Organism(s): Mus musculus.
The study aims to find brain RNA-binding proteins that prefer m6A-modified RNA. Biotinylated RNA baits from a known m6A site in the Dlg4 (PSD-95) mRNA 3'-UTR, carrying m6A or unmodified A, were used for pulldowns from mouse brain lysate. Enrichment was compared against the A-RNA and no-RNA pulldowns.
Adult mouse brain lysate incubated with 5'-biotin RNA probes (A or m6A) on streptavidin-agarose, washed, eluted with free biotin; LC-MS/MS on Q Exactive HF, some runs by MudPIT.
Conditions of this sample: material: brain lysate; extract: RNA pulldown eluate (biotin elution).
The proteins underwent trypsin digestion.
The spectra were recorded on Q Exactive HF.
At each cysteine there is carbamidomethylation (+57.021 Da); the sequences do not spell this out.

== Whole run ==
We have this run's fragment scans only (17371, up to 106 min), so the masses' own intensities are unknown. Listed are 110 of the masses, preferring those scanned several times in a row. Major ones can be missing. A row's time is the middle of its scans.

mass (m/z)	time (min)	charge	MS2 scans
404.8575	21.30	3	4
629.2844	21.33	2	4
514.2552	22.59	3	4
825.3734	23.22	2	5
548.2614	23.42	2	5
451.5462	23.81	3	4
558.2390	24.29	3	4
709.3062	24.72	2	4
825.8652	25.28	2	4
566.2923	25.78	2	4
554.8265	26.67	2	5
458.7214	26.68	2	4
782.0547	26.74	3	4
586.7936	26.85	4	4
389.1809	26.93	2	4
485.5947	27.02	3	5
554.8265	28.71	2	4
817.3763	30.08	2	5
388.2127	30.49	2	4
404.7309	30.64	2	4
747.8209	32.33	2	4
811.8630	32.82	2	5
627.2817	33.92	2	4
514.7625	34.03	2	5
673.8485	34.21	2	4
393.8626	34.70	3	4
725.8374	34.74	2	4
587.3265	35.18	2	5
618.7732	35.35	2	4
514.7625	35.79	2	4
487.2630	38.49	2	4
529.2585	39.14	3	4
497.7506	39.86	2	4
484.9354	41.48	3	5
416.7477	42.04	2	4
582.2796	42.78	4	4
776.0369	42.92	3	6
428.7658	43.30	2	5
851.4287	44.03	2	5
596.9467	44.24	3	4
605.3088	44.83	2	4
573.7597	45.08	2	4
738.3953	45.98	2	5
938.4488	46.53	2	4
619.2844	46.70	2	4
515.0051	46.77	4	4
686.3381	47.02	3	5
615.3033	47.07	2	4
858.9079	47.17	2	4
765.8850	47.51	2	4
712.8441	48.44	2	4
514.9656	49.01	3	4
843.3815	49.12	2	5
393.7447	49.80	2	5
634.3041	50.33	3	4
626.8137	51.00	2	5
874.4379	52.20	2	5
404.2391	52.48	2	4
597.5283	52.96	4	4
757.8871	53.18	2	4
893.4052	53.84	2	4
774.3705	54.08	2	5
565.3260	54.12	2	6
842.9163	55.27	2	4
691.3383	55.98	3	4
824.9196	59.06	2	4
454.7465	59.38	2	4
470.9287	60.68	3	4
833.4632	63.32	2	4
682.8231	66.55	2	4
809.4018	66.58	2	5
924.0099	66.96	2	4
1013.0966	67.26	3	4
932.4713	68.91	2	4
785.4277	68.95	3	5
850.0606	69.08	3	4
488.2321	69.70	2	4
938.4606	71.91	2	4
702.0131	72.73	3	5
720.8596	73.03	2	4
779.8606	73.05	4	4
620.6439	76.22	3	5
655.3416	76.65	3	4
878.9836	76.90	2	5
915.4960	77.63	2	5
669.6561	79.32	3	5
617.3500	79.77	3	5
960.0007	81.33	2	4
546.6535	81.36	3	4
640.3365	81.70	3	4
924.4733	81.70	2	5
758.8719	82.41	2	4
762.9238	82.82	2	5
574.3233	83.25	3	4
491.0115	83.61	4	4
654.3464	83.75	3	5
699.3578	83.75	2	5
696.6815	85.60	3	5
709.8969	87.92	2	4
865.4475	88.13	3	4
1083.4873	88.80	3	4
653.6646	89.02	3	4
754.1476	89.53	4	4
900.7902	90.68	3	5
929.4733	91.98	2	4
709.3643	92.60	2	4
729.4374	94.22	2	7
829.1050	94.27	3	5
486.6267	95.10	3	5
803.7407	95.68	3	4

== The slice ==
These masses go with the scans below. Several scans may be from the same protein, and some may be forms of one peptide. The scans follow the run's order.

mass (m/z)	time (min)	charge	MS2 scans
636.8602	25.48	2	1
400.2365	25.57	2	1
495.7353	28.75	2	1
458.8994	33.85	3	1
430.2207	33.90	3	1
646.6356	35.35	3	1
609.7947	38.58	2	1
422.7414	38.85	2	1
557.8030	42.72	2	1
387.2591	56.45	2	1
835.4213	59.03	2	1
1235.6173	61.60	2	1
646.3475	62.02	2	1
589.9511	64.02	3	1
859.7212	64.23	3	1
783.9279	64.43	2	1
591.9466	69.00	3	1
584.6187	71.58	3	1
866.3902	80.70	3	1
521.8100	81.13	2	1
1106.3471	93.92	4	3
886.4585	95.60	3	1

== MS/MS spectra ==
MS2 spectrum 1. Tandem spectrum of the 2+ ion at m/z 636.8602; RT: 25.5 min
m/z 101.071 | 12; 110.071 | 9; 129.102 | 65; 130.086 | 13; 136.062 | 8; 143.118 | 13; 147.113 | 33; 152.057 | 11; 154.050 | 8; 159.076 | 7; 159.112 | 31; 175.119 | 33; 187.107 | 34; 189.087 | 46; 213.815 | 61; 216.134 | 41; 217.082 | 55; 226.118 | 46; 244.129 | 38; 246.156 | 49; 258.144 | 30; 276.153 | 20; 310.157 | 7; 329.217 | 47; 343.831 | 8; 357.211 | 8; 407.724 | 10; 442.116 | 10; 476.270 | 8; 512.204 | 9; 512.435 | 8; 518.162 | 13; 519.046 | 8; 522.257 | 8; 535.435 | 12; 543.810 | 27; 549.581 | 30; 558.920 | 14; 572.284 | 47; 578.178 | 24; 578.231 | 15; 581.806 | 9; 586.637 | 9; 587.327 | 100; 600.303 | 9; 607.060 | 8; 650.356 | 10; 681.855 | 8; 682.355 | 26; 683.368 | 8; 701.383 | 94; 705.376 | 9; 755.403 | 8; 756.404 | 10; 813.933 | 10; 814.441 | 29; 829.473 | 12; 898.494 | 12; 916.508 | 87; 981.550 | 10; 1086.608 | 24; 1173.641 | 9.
Proposed peptides:
#1 VSGISKPQTVEK - 99%
From: Cytospin-A (Specc1l, Q2KN98)
What each peak is:
587.327,y_11^2
701.383,y_6
916.508,y_8
129.102,y_1-H2O
329.217,a_4
226.118,b_3-H2O
216.134,a_3
244.129,b_3
187.107,b_2
147.113,y_1
159.112,a_2
258.144,y_2-H2O
543.810,y_10^2
1086.608,y_10
276.153,y_2
130.086,y_1-NH3
829.473,y_7
898.494,b_9
101.071,immonium Q
1173.641,y_11
476.270,y_4
683.368,y_6-H2O
357.211,b_4

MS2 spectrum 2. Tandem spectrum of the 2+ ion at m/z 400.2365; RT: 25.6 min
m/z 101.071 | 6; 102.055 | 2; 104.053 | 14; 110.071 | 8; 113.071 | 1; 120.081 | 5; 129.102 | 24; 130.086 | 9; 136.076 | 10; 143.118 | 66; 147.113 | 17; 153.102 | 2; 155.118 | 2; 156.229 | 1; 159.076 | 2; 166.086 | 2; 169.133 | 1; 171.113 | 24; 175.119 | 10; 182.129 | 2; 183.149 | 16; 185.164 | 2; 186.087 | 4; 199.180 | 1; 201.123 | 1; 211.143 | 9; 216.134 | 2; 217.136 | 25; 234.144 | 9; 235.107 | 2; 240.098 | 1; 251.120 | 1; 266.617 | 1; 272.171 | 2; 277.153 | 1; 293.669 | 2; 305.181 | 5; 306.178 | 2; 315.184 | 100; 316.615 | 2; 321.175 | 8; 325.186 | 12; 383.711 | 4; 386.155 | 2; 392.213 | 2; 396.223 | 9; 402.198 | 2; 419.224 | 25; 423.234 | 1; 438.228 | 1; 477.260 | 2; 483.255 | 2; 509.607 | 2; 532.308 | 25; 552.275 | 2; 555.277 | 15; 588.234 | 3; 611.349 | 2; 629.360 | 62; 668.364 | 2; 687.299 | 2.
Proposed peptides:
#1 AVPLNASK - 99%
From: Vesicle-associated membrane protein-associated protein A (Vapa, Q9WV55)
What each peak is:
315.184,y_6^2
143.118,a_2
629.360,y_6
419.224,y_4
532.308,y_5
129.102,y_1-H2O
171.113,b_2
147.113,y_1
183.149,internal PL-CO
325.186,internal PLN
234.144,y_2
211.143,internal PL
396.223,internal PLNA
130.086,y_1-NH3
305.181,y_3
186.087,internal NA
402.198,y_4-NH3
611.349,y_6-H2O
306.178,y_6-H2O^2
483.255,internal PLNAS
216.134,y_2-H2O
159.076,internal AS
153.102,b_2-H2O

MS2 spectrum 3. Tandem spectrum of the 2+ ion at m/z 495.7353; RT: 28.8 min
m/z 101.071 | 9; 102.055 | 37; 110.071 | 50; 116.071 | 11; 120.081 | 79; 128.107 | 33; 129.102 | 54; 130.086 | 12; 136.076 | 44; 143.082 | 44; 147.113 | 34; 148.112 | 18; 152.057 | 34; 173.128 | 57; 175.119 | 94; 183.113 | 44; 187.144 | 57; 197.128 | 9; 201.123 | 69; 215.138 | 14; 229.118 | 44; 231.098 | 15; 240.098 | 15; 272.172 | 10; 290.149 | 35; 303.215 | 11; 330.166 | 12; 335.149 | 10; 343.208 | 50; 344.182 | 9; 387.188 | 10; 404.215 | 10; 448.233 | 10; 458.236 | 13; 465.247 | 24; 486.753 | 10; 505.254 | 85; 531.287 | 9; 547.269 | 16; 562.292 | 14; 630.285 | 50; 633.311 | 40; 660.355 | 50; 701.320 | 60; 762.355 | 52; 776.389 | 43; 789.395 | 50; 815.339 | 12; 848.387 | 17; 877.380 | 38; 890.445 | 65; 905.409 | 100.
Proposed peptides:
#1 LDEQGLCR - 99%
From: Signal-induced proliferation-associated 1-like protein 3 (Sipa1l3, G3X9J0)
What each peak is:
175.119,y_1
505.254,y_4
201.123,a_2
762.355,y_6
229.118,b_2
633.311,y_5
877.380,y_7
102.055,immonium E
330.166,a_3
448.233,y_3
335.149,y_2
101.071,immonium Q

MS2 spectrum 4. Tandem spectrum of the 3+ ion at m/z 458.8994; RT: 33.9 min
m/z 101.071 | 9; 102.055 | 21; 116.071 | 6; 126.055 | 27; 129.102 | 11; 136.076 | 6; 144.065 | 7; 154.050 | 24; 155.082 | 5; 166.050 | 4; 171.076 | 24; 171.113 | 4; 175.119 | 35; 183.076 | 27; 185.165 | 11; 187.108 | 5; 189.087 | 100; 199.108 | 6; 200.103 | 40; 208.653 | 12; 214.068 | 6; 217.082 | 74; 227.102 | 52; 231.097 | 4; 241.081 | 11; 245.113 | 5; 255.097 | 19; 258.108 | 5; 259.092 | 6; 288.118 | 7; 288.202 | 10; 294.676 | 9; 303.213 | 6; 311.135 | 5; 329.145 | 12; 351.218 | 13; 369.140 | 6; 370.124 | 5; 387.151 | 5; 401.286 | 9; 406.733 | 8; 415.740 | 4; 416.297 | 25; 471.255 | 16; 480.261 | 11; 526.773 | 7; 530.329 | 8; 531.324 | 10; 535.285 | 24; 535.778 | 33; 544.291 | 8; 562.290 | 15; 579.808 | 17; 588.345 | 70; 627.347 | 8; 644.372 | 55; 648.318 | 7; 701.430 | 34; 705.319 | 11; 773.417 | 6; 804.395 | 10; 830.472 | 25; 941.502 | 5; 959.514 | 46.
Proposed peptides:
#1 SEAQEEIGDLKR - 99%
From: Cytospin-A (Specc1l, Q2KN98)
What each peak is:
189.087,a_2
217.082,b_2
588.345,y_5
959.514,y_8
200.103,internal AQ
175.119,y_1
701.430,y_6
535.778,y_9-NH3^2
416.297,y_3
830.472,y_7
535.285,y_9-H2O^2
102.055,immonium E
579.808,y_10^2
471.255,y_8-H2O^2
351.218,y_6^2
329.145,internal EAQ
208.653,y_3^2
241.081,internal EE-H2O
480.261,y_8^2
531.324,y_4
101.071,immonium Q
294.676,y_5^2
544.291,y_9^2
406.733,y_7-H2O^2
288.118,b_3
259.092,internal EE
303.213,y_2
369.140,internal QEE-H2O
258.108,internal QE
311.135,internal EAQ-H2O
941.502,y_8-H2O
387.151,internal QEE
171.113,internal IG
415.740,y_7^2
231.097,internal EE-CO

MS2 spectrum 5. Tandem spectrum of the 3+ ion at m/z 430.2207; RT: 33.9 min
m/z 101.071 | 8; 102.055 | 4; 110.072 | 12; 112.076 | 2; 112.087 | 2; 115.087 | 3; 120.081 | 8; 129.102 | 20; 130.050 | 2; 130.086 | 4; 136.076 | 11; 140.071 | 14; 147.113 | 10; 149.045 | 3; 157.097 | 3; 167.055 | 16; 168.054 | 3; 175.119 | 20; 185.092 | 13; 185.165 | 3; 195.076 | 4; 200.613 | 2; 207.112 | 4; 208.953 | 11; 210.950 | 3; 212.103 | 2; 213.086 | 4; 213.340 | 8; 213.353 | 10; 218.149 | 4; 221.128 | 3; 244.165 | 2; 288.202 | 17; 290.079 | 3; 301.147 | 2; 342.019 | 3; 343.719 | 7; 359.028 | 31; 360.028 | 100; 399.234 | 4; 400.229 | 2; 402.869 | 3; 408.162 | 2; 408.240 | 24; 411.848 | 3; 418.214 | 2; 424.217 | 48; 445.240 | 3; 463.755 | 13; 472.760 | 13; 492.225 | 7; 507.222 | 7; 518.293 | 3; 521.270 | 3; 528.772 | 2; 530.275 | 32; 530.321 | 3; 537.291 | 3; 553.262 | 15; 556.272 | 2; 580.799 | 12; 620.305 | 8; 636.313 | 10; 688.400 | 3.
Proposed peptides:
#1 QTDEERLELR - 99%
From: Phosphatase and actin regulator 1 (Phactr1, Q2M3X8)
What each peak is:
424.217,precursor-H2O^3
530.275,y_8^2
408.240,y_6^2
175.119,y_1
288.202,y_2
463.755,y_7-H2O^2
472.760,y_7^2
580.799,y_9^2
101.071,a_1
343.719,y_5^2
492.225,b_8-H2O^2
213.086,b_2-NH3
102.055,immonium E
399.234,y_3-H2O
521.270,y_8-H2O^2
200.613,y_3-NH3^2
212.103,b_2-H2O
112.087,immonium R-NH3

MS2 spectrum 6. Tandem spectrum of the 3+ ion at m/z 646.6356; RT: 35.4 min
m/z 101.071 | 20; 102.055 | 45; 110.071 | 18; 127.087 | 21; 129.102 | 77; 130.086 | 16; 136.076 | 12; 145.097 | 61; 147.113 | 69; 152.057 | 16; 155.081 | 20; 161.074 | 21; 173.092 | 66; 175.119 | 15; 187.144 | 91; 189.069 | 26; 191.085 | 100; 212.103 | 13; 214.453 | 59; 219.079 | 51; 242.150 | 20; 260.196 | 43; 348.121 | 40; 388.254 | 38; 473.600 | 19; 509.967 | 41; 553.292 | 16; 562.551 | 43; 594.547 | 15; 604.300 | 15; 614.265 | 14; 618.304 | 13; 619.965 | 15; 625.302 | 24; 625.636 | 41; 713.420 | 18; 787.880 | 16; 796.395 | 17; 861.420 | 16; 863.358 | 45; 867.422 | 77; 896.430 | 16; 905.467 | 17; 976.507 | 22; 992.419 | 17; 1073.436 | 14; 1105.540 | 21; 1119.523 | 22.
Proposed peptides:
#1 M[Oxidation]AEQDNKEAQEM[Oxidation]IGALK - 99%
From: Cytospin-A (Specc1l, Q2KN98)
What each peak is:
191.085,a_2
129.102,y_1-H2O
147.113,y_1
219.079,b_2
102.055,immonium E
260.196,y_2
625.636,precursor-CH4SO^3+i
348.121,b_3
388.254,y_4
625.302,precursor-CH4SO^3
976.507,y_9
155.081,b_2-CH4SO
101.071,immonium Q
242.150,internal IGA
713.420,y_7-CH4SO
905.467,y_8
130.086,y_1-NH3

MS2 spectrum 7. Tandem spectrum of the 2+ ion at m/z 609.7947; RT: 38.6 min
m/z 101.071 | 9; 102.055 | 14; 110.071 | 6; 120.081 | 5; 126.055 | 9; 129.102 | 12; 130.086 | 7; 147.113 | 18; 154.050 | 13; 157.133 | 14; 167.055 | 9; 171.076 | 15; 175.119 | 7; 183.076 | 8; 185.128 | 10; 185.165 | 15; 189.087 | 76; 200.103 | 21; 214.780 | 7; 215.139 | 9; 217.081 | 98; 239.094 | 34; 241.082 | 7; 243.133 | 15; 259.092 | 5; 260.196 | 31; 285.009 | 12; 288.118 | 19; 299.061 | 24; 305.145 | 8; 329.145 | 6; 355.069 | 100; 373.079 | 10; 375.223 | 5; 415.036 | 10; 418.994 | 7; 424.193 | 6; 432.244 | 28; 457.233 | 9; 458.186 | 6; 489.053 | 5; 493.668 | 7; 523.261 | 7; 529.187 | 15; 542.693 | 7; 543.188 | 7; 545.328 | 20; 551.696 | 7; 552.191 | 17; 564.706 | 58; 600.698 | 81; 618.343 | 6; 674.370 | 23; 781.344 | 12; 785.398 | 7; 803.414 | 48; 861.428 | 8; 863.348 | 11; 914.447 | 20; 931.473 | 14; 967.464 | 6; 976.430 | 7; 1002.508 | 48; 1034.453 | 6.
Compared with scan 4, the neutral mass is about 156.10 Da lighter. Shared peaks include scan 4's b_2 and b_3. Shifted by that mass: scan 4's y_2 to 147.113 (y_1 here), y_3 to 260.196 (y_2 here), y_4 to 375.223 (y_3 here), y_5 to 432.244 (y_4 here), y_6 to 545.328 (y_5 here).
Proposed peptides:
#1 SEAQEEIGDLK - 99%
From: Cytospin-A (Specc1l, Q2KN98)
What each peak is:
217.081,b_2
189.087,a_2
1002.508,y_9
803.414,y_7
260.196,y_2
432.244,y_4
674.370,y_6
200.103,internal AQ
545.328,y_5
914.447,y_8-NH3
288.118,b_3
147.113,y_1
243.133,internal EI
102.055,immonium E
931.473,y_8
129.102,y_1-H2O
215.139,internal EI-CO
101.071,immonium Q
457.233,y_8-H2O^2
130.086,y_1-NH3
785.398,y_7-H2O
241.082,internal EE-H2O
458.186,internal EAQE
329.145,internal EAQ
259.092,internal EE
375.223,y_3

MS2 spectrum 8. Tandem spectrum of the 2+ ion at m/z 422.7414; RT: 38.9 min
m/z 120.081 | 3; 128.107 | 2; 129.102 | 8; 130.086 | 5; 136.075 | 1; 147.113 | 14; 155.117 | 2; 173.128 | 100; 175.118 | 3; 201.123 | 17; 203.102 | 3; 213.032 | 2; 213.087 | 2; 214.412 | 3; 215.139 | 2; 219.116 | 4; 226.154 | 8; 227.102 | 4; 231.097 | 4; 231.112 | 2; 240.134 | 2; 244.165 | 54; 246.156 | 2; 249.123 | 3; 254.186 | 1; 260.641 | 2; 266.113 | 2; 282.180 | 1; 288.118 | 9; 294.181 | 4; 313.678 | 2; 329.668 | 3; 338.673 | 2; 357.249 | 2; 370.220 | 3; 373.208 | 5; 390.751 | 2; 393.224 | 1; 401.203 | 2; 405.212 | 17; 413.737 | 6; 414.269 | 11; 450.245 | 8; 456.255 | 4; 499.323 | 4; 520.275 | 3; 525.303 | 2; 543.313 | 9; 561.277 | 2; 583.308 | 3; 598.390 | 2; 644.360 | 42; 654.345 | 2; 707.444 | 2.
Proposed peptides:
#1 SLTAPVGVT - 90%
From: Uncharacterized protein (5830417I10Rik, Q3TZG1)
What each peak is:
173.128,a_2
644.360,y_7
201.123,b_2
543.313,y_6
413.737,precursor-H2O^2
373.208,b_4
215.139,internal LT
525.303,y_6-H2O

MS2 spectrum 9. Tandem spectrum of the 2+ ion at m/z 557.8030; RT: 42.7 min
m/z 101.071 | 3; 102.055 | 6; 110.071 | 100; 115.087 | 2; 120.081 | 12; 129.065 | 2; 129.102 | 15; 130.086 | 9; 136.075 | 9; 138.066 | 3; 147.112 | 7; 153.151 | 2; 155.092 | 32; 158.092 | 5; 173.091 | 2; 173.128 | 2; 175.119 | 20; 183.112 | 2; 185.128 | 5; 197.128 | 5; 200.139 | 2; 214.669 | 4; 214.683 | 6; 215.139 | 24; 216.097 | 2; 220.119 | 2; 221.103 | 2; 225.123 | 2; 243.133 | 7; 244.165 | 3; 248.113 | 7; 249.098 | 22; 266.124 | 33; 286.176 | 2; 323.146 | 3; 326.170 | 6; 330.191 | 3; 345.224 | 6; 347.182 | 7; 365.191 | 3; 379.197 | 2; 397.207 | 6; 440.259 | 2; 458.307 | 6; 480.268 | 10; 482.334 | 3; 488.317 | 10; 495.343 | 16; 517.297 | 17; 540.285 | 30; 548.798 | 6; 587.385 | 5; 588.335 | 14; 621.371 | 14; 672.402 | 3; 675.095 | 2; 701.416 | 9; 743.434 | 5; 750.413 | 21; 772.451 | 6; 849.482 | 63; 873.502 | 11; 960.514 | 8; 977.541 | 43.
Proposed peptides:
#1 HQVEYLGLR - 99%
From: Unconventional myosin-If (Myo1f, P70248)
What each peak is:
110.071,immonium H
849.482,y_7
977.541,y_8
266.124,b_2
249.098,b_2-NH3
750.413,y_6
175.119,y_1
621.371,y_5
480.268,y_8-H2O^2
136.075,immonium Y
960.514,y_8-NH3
248.113,b_2-H2O
347.182,b_3-H2O
458.307,y_4
102.055,immonium E
548.798,precursor-H2O^2
345.224,y_3
158.092,y_1-NH3
365.191,b_3
101.071,immonium Q

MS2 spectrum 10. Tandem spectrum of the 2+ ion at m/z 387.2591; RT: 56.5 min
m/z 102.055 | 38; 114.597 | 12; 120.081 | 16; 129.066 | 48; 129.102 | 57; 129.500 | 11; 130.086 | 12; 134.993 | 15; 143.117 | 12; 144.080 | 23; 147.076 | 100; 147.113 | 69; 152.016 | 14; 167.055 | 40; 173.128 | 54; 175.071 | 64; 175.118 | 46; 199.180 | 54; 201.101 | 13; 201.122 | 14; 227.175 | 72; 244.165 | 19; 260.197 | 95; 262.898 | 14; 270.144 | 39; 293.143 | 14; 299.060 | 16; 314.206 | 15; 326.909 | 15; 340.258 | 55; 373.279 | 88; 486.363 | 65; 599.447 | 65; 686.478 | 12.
Proposed peptides:
#1 SSLIILK - 95%
From: Proteasome subunit alpha type-5 (Psma5, Q9Z2U1)
What each peak is:
147.076,a_2
260.197,y_2
373.279,y_3
227.175,internal LI
147.113,y_1
486.363,y_4
599.447,y_5
175.071,b_2
129.102,y_1-H2O
340.258,internal LII
173.128,internal SL-CO
199.180,internal LI-CO
270.144,b_3-H2O
314.206,internal SLI
201.122,internal SL
686.478,y_6
130.086,y_1-NH3

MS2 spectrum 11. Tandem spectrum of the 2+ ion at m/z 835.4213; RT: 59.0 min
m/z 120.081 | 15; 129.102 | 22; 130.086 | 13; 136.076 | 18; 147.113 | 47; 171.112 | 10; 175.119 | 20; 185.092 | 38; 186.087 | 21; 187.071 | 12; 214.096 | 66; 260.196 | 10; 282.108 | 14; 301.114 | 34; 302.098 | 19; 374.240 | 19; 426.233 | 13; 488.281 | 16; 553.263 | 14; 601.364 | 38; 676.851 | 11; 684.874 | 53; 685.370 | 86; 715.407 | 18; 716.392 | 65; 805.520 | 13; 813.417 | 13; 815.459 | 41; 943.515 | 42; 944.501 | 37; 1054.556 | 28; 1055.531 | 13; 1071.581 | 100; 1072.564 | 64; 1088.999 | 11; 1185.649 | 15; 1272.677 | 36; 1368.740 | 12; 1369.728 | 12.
Proposed peptides:
#1 ANDPSLQEVN[Deamidated]LNNIK - 98%
From: Tropomodulin-2 (Tmod2, Q9JKK7)
What each peak is:
685.370,y_12^2
716.392,y_6
1072.564,y_9
147.113,y_1
815.459,y_7
601.364,y_5
185.092,internal PS
944.501,y_8
1272.677,y_11
301.114,b_3
1054.556,y_9-H2O
129.102,y_1-H2O
186.087,b_2
374.240,y_3
488.281,y_4
1185.649,y_10
130.086,y_1-NH3
426.233,internal PSLQ
1055.531,y_9-NH3
1369.728,y_12
676.851,y_12-NH3^2
260.196,y_2

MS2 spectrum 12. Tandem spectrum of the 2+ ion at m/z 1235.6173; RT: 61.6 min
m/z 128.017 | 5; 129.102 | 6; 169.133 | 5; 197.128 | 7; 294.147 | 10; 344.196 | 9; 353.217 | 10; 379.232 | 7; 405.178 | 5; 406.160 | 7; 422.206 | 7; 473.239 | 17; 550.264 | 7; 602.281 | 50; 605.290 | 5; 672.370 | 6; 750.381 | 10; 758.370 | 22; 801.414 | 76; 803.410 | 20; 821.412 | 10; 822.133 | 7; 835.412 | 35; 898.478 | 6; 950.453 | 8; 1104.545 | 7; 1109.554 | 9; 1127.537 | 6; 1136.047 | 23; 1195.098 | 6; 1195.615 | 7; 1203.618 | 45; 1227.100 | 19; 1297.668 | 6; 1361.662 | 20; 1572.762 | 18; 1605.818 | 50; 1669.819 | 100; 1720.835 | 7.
Proposed peptides:
#1 AKPVFEEPPNPTNVEASLQQM[Oxidation]K - 99%
From: Tropomodulin-2 (Tmod2, Q9JKK7)
What each peak is:
1669.819,y_15
801.414,b_7
1605.818,y_15-CH4SO
602.281,internal PVFEE
1203.618,precursor-CH4SO^2
835.412,y_15^2
1136.047,y_20^2
1361.662,y_12
803.410,y_7-H2O
1227.100,precursor-NH3^2
1572.762,y_14
473.239,internal PVFE
750.381,y_6
821.412,y_7
294.147,y_2
1109.554,b_10
344.196,internal PVF
950.453,y_8
550.264,y_4
406.160,internal FEE
197.128,internal PV
1720.835,b_16
379.232,b_4-NH3
422.206,y_3
1297.668,y_12-CH4SO
672.370,b_6
1127.537,y_20-NH3^2
898.478,b_8
129.102,y_1-H2O
405.178,y_3-NH3
169.133,internal PV-CO

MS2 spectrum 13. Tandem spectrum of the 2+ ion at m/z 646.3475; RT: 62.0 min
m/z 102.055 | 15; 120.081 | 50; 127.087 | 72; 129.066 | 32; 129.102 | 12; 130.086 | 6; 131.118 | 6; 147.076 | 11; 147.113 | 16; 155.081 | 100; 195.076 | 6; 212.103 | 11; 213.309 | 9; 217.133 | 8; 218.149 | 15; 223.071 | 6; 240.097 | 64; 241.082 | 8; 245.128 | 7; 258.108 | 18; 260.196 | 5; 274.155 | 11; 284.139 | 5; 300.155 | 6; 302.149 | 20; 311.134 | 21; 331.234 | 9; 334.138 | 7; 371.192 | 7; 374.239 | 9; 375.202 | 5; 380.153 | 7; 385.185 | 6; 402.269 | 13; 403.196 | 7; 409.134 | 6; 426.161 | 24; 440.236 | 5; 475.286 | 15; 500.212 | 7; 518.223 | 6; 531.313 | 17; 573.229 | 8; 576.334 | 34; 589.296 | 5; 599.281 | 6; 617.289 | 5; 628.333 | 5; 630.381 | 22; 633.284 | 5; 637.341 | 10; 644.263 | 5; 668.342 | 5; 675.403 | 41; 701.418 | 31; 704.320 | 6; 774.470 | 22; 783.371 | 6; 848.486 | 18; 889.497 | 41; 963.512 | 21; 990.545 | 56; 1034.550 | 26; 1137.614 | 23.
Proposed peptides:
#1 GPFTDVVTTNLK - 99%
From: Vesicle-associated membrane protein-associated protein A (Vapa, Q9WV55) (or a close relative)
What each peak is:
155.081,b_2
127.087,a_2
990.545,y_9
120.081,immonium F
675.403,y_6
889.497,y_8
576.334,y_5
1137.614,y_10
774.470,y_7
302.149,b_3
147.113,y_1
475.286,y_4
129.102,y_1-H2O
274.155,a_3
637.341,precursor-H2O^2
374.239,y_3
217.133,internal PF-CO
403.196,b_4
500.212,b_5-H2O
245.128,internal PF
385.185,b_4-H2O
518.223,b_5
130.086,y_1-NH3
599.281,b_6-H2O
617.289,b_6
375.202,a_4
260.196,y_2
284.139,b_3-H2O
589.296,a_6
Probably mixed in: EQADFAVEALAK (2+), giving y_2 218.149, b_2 258.108, y_3 331.234, y_4 402.269, y_5 531.313, y_6 630.381, y_7 701.418, y_8 848.486, y_9 963.512, y_10 1034.550

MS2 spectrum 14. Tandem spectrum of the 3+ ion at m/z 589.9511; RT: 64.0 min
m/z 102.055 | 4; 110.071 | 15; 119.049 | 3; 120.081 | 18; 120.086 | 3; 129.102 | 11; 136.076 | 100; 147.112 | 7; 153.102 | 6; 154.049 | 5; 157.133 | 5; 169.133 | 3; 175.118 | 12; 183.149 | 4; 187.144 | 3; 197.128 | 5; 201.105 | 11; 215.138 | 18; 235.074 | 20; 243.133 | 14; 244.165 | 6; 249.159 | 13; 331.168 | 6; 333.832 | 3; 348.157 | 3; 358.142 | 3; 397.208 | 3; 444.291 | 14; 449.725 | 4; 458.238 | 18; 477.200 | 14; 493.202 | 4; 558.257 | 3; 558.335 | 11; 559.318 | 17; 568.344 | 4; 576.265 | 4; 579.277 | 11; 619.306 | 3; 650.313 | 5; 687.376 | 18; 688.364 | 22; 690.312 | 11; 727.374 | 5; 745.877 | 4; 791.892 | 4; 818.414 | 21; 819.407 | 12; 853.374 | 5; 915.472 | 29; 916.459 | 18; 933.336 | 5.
Proposed peptides:
#1 SM[Oxidation]LEVNYPMENGIVR - 99%
From: Actin-related protein 2 (Actr2, P61161)
What each peak is:
136.076,immonium Y
915.472,y_8
818.414,y_7
235.074,b_2
687.376,y_6
458.238,y_8^2
215.138,internal LE-CO
477.200,b_4
444.291,y_4
243.133,internal LE
175.118,y_1
690.312,b_6
558.335,y_5
853.374,b_7
449.725,y_8-NH3^2
576.265,b_5
102.055,immonium E
558.257,b_5-H2O
348.157,b_3
358.142,internal PME

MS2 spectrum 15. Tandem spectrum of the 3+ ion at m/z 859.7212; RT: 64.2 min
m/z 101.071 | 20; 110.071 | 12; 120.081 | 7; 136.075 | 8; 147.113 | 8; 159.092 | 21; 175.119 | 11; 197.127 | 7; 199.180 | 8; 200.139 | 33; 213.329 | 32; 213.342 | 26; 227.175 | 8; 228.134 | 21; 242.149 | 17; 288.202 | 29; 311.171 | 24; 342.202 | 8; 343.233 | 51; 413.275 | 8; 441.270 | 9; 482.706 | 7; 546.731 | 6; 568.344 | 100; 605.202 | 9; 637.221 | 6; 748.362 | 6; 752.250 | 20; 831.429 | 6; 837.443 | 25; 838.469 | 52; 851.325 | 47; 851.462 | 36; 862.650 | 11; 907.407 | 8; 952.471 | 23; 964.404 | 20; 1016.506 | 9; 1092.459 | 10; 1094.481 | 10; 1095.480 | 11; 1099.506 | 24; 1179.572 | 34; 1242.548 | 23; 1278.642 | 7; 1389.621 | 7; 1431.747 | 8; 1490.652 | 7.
Proposed peptides:
#1 DPCSYEVLQASDIM[Oxidation]DGPDPGAPVK - 90%
From: Phosphatase and actin regulator 1 (Phactr1, Q2M3X8)
What each peak is:
568.344,y_6
343.233,y_3
851.325,b_7
837.443,y_9
1099.506,y_11
952.471,y_10
752.250,b_6
101.071,immonium Q
964.404,b_8
1092.459,b_9
605.202,b_5-H2O
342.202,internal EVL
136.075,immonium Y
147.113,y_1

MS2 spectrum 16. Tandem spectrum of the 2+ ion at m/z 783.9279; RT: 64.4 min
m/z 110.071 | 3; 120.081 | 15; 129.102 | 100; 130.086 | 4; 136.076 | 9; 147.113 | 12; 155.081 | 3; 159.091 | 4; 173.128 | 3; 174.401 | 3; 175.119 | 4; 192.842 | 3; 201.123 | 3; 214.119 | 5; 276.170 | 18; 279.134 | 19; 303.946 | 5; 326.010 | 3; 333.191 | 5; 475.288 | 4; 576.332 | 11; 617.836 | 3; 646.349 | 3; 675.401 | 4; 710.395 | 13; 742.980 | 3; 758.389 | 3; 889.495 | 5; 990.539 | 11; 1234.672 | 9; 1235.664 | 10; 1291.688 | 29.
Compared with scan 13, the neutral mass is about 275.16 Da heavier. The peaks in common include scan 13's y_1, y_4, y_5, y_6, y_8 and y_9.
Proposed peptides:
#1 FKGPFTDVVTTNLK - 99%
From: Vesicle-associated membrane protein-associated protein A (Vapa, Q9WV55)
What each peak is:
129.102,y_1-H2O
1291.688,y_12
276.170,b_2
120.081,immonium F
710.395,y_13^2
147.113,y_1
576.332,y_5
990.539,y_9
1234.672,y_11
889.495,y_8
333.191,b_3
675.401,y_6
475.288,y_4
130.086,y_1-NH3
201.123,internal VT
617.836,y_11^2
646.349,y_12^2
155.081,internal GP
173.128,internal VT-CO

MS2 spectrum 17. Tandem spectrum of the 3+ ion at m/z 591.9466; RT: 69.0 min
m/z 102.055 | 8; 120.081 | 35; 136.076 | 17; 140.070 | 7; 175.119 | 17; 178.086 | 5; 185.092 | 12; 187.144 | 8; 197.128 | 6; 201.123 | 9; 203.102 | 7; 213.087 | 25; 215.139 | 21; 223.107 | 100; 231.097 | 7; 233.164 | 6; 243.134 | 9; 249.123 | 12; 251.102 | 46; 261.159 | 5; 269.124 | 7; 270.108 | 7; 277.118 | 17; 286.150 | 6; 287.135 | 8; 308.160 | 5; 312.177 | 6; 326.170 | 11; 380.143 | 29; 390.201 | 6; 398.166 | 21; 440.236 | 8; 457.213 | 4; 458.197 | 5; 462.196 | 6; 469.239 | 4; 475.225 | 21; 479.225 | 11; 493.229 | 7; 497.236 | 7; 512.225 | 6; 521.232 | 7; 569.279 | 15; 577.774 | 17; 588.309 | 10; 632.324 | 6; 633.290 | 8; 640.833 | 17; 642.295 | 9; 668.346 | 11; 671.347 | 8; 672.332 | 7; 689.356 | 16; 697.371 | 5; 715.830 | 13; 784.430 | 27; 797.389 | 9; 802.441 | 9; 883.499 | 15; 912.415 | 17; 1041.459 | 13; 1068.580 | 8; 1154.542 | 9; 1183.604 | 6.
Proposed peptides:
#1 ETIFELEDEVEQHR - 99%
From: Cytospin-A (Specc1l, Q2KN98)
What each peak is:
120.081,immonium F
213.087,b_2-H2O
175.119,y_1
912.415,y_7
577.774,y_9^2
569.279,y_4
715.830,y_11^2
1041.459,y_8
668.346,y_5
326.170,b_3-H2O
642.295,y_10^2
1154.542,y_9
797.389,y_6
633.290,y_10-H2O^2
440.236,y_3
102.055,a_1
521.232,y_8^2
203.102,a_2
231.097,b_2
390.201,internal IFE
512.225,y_8-H2O^2
312.177,y_2

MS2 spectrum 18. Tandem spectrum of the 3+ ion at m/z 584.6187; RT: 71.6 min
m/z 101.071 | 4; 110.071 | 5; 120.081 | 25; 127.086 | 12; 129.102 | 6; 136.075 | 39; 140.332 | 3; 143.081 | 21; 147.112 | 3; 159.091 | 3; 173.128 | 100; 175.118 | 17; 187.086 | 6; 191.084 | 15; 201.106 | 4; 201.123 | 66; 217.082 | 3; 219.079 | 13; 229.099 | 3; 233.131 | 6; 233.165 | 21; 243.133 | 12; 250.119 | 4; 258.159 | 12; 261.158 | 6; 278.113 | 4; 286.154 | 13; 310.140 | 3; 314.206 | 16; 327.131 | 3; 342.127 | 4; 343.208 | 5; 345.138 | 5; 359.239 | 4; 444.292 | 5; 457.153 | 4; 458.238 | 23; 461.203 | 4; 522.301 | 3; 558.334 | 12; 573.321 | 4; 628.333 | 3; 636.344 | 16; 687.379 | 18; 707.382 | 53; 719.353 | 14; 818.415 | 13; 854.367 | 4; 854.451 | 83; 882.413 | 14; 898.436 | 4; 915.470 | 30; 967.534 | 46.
Compared with scan 14, this peptide measures about 16.00 Da lighter. Recurring here: scan 14's y_1, y_4, y_5, y_6, y_7, y_8 and y_8^2. Moved by the same mass: scan 14's b_2 to 219.079, b_4 to 461.203.
Proposed peptides:
#1 SMLEVNYPMENGIVR - 99%
From: Actin-related protein 2 (Actr2, P61161)
What each peak is:
136.075,immonium Y
915.470,y_8
458.238,y_8^2
687.379,y_6
175.118,y_1
191.084,a_2
818.415,y_7
219.079,b_2
558.334,y_5
444.292,y_4
461.203,b_4
898.436,y_8-NH3

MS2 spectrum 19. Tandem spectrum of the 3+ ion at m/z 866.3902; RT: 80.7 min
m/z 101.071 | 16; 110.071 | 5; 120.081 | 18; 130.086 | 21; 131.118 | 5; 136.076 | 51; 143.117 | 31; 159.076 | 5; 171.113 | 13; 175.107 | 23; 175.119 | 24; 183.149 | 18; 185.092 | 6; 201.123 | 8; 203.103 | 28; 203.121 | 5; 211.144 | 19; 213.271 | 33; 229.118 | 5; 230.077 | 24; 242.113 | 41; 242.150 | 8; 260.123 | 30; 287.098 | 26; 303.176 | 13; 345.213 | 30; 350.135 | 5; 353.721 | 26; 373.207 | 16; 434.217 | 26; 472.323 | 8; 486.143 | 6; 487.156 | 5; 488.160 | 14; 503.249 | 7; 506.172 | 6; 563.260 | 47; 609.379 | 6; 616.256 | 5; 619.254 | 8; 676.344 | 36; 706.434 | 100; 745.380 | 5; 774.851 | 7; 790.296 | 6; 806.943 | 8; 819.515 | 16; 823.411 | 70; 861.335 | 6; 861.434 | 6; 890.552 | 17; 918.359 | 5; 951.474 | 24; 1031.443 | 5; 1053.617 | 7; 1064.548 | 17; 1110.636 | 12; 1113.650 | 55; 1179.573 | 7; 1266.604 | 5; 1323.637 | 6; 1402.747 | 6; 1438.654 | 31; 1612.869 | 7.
Proposed peptides: unknown

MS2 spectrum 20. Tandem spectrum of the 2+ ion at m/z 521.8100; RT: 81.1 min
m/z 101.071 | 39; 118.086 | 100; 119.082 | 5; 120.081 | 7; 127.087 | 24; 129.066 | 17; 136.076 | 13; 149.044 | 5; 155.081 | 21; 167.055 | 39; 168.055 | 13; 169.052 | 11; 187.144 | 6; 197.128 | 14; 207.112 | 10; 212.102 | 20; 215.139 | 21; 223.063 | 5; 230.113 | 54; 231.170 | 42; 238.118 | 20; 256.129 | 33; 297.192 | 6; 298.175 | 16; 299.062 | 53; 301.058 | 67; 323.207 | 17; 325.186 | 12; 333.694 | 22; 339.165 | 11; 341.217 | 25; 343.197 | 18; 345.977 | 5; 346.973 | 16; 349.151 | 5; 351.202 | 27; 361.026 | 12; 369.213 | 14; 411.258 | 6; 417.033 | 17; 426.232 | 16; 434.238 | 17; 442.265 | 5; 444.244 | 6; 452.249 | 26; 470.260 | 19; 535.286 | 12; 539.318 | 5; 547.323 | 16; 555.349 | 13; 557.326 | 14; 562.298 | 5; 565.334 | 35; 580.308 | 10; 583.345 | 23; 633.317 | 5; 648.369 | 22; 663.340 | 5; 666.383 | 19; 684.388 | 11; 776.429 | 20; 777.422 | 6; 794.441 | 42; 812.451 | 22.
Proposed peptides:
#1 GPTITLTQIV - 99%
From: V-type proton ATPase subunit S1 (Atp6ap1, Q9R1Q9)
What each peak is:
118.086,y_1
230.113,internal TQ
794.441,b_8-H2O
231.170,y_2
101.071,immonium Q
565.334,b_6-H2O
256.129,b_3
351.202,b_4-H2O
452.249,b_5-H2O
341.217,y_3-H2O
127.087,a_2
583.345,b_6
812.451,b_8
155.081,b_2
215.139,internal TI
238.118,b_3-H2O
212.102,internal TQ-H2O
666.383,b_7-H2O
470.260,b_5
343.197,internal LTQ
369.213,b_4
197.128,internal TI-H2O
555.349,y_5-H2O
325.186,internal LTQ-H2O
684.388,b_7
187.144,internal TI-CO
444.244,internal TLTQ
442.265,y_4-H2O

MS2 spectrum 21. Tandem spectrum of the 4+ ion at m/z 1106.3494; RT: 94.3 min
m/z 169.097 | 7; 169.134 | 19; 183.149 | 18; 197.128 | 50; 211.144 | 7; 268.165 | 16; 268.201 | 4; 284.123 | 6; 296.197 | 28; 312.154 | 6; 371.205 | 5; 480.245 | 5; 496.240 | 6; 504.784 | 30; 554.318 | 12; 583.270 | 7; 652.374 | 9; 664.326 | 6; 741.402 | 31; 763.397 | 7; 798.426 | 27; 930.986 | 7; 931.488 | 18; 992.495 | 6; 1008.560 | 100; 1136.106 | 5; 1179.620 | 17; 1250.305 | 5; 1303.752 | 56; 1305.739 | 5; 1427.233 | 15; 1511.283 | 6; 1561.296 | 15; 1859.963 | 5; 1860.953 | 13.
Proposed peptides: no peptide assigned

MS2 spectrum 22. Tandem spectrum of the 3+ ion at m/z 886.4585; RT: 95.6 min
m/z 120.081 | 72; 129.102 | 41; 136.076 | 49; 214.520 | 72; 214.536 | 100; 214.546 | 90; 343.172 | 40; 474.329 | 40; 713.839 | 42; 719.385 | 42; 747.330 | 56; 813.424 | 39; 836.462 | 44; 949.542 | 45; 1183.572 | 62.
Proposed peptides:
#1 RGEPPLSVLTQDSMTVEDVETLIK - 60%
From: H(+)/Cl(-) exchange transporter 4 (Clcn4, Q61418), if the peptide is right
What each peak is:
949.542,b_9
836.462,b_8
719.385,b_7-H2O
129.102,y_1-H2O
343.172,b_3
474.329,y_4

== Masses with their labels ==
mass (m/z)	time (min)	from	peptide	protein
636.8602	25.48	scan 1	VSGISKPQTVEK	Specc1l
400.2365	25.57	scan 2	AVPLNASK	Vapa
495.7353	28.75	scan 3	LDEQGLCR	Sipa1l3
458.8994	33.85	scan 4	SEAQEEIGDLKR	Specc1l
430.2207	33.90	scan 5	QTDEERLELR	Phactr1
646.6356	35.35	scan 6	M[Oxidation]AEQDNKEAQEM[Oxidation]IGALK	Specc1l
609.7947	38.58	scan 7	SEAQEEIGDLK	Specc1l
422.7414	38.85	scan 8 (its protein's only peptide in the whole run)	SLTAPVGVT	Uncharacterized protein (Q3TZG1) (rests on one peptide)
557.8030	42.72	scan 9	HQVEYLGLR	Myo1f
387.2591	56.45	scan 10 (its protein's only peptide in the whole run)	SSLIILK	Psma5 (rests on one peptide)
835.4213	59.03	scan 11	ANDPSLQEVN[Deamidated]LNNIK	Tmod2
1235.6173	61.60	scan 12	AKPVFEEPPNPTNVEASLQQM[Oxidation]K	Tmod2
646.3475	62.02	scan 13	GPFTDVVTTNLK	Vapa (or a close relative)
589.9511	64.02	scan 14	SM[Oxidation]LEVNYPMENGIVR	Actr2
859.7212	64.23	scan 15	DPCSYEVLQASDIM[Oxidation]DGPDPGAPVK	Phactr1
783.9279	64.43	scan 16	FKGPFTDVVTTNLK	Vapa
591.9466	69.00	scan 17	ETIFELEDEVEQHR	Specc1l
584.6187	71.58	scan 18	SMLEVNYPMENGIVR	Actr2
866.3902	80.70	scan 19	unassigned	-
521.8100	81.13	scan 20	GPTITLTQIV	Atp6ap1
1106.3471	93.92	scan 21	unassigned	-
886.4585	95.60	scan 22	RGEPPLSVLTQDSMTVEDVETLIK (uncertain)	Clcn4, if the peptide is right

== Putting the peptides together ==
- Scans 1, 4, 6, 7 and 17: 5 peptides of Cytospin-A (Specc1l, Q2KN98). These scans cover residues 14-25, 523-539, 689-702 and 766-777 of its 1118 residues.
- Scans 2, 13 and 16: 3 peptides of Vesicle-associated membrane protein-associated protein A (Vapa, Q9WV55). These scans cover residues 25-38 and 147-154 of its 249 residues. 1 of the peptides could also come from a close relative.
- Scans 5 and 15: 2 peptides of Phosphatase and actin regulator 1 (Phactr1, Q2M3X8). These scans cover residues 205-228 and 446-455 of its 580 residues.
- Scans 11 and 12: 2 peptides of Tropomodulin-2 (Tmod2, Q9JKK7). These scans cover residues 172-208 of its 351 residues.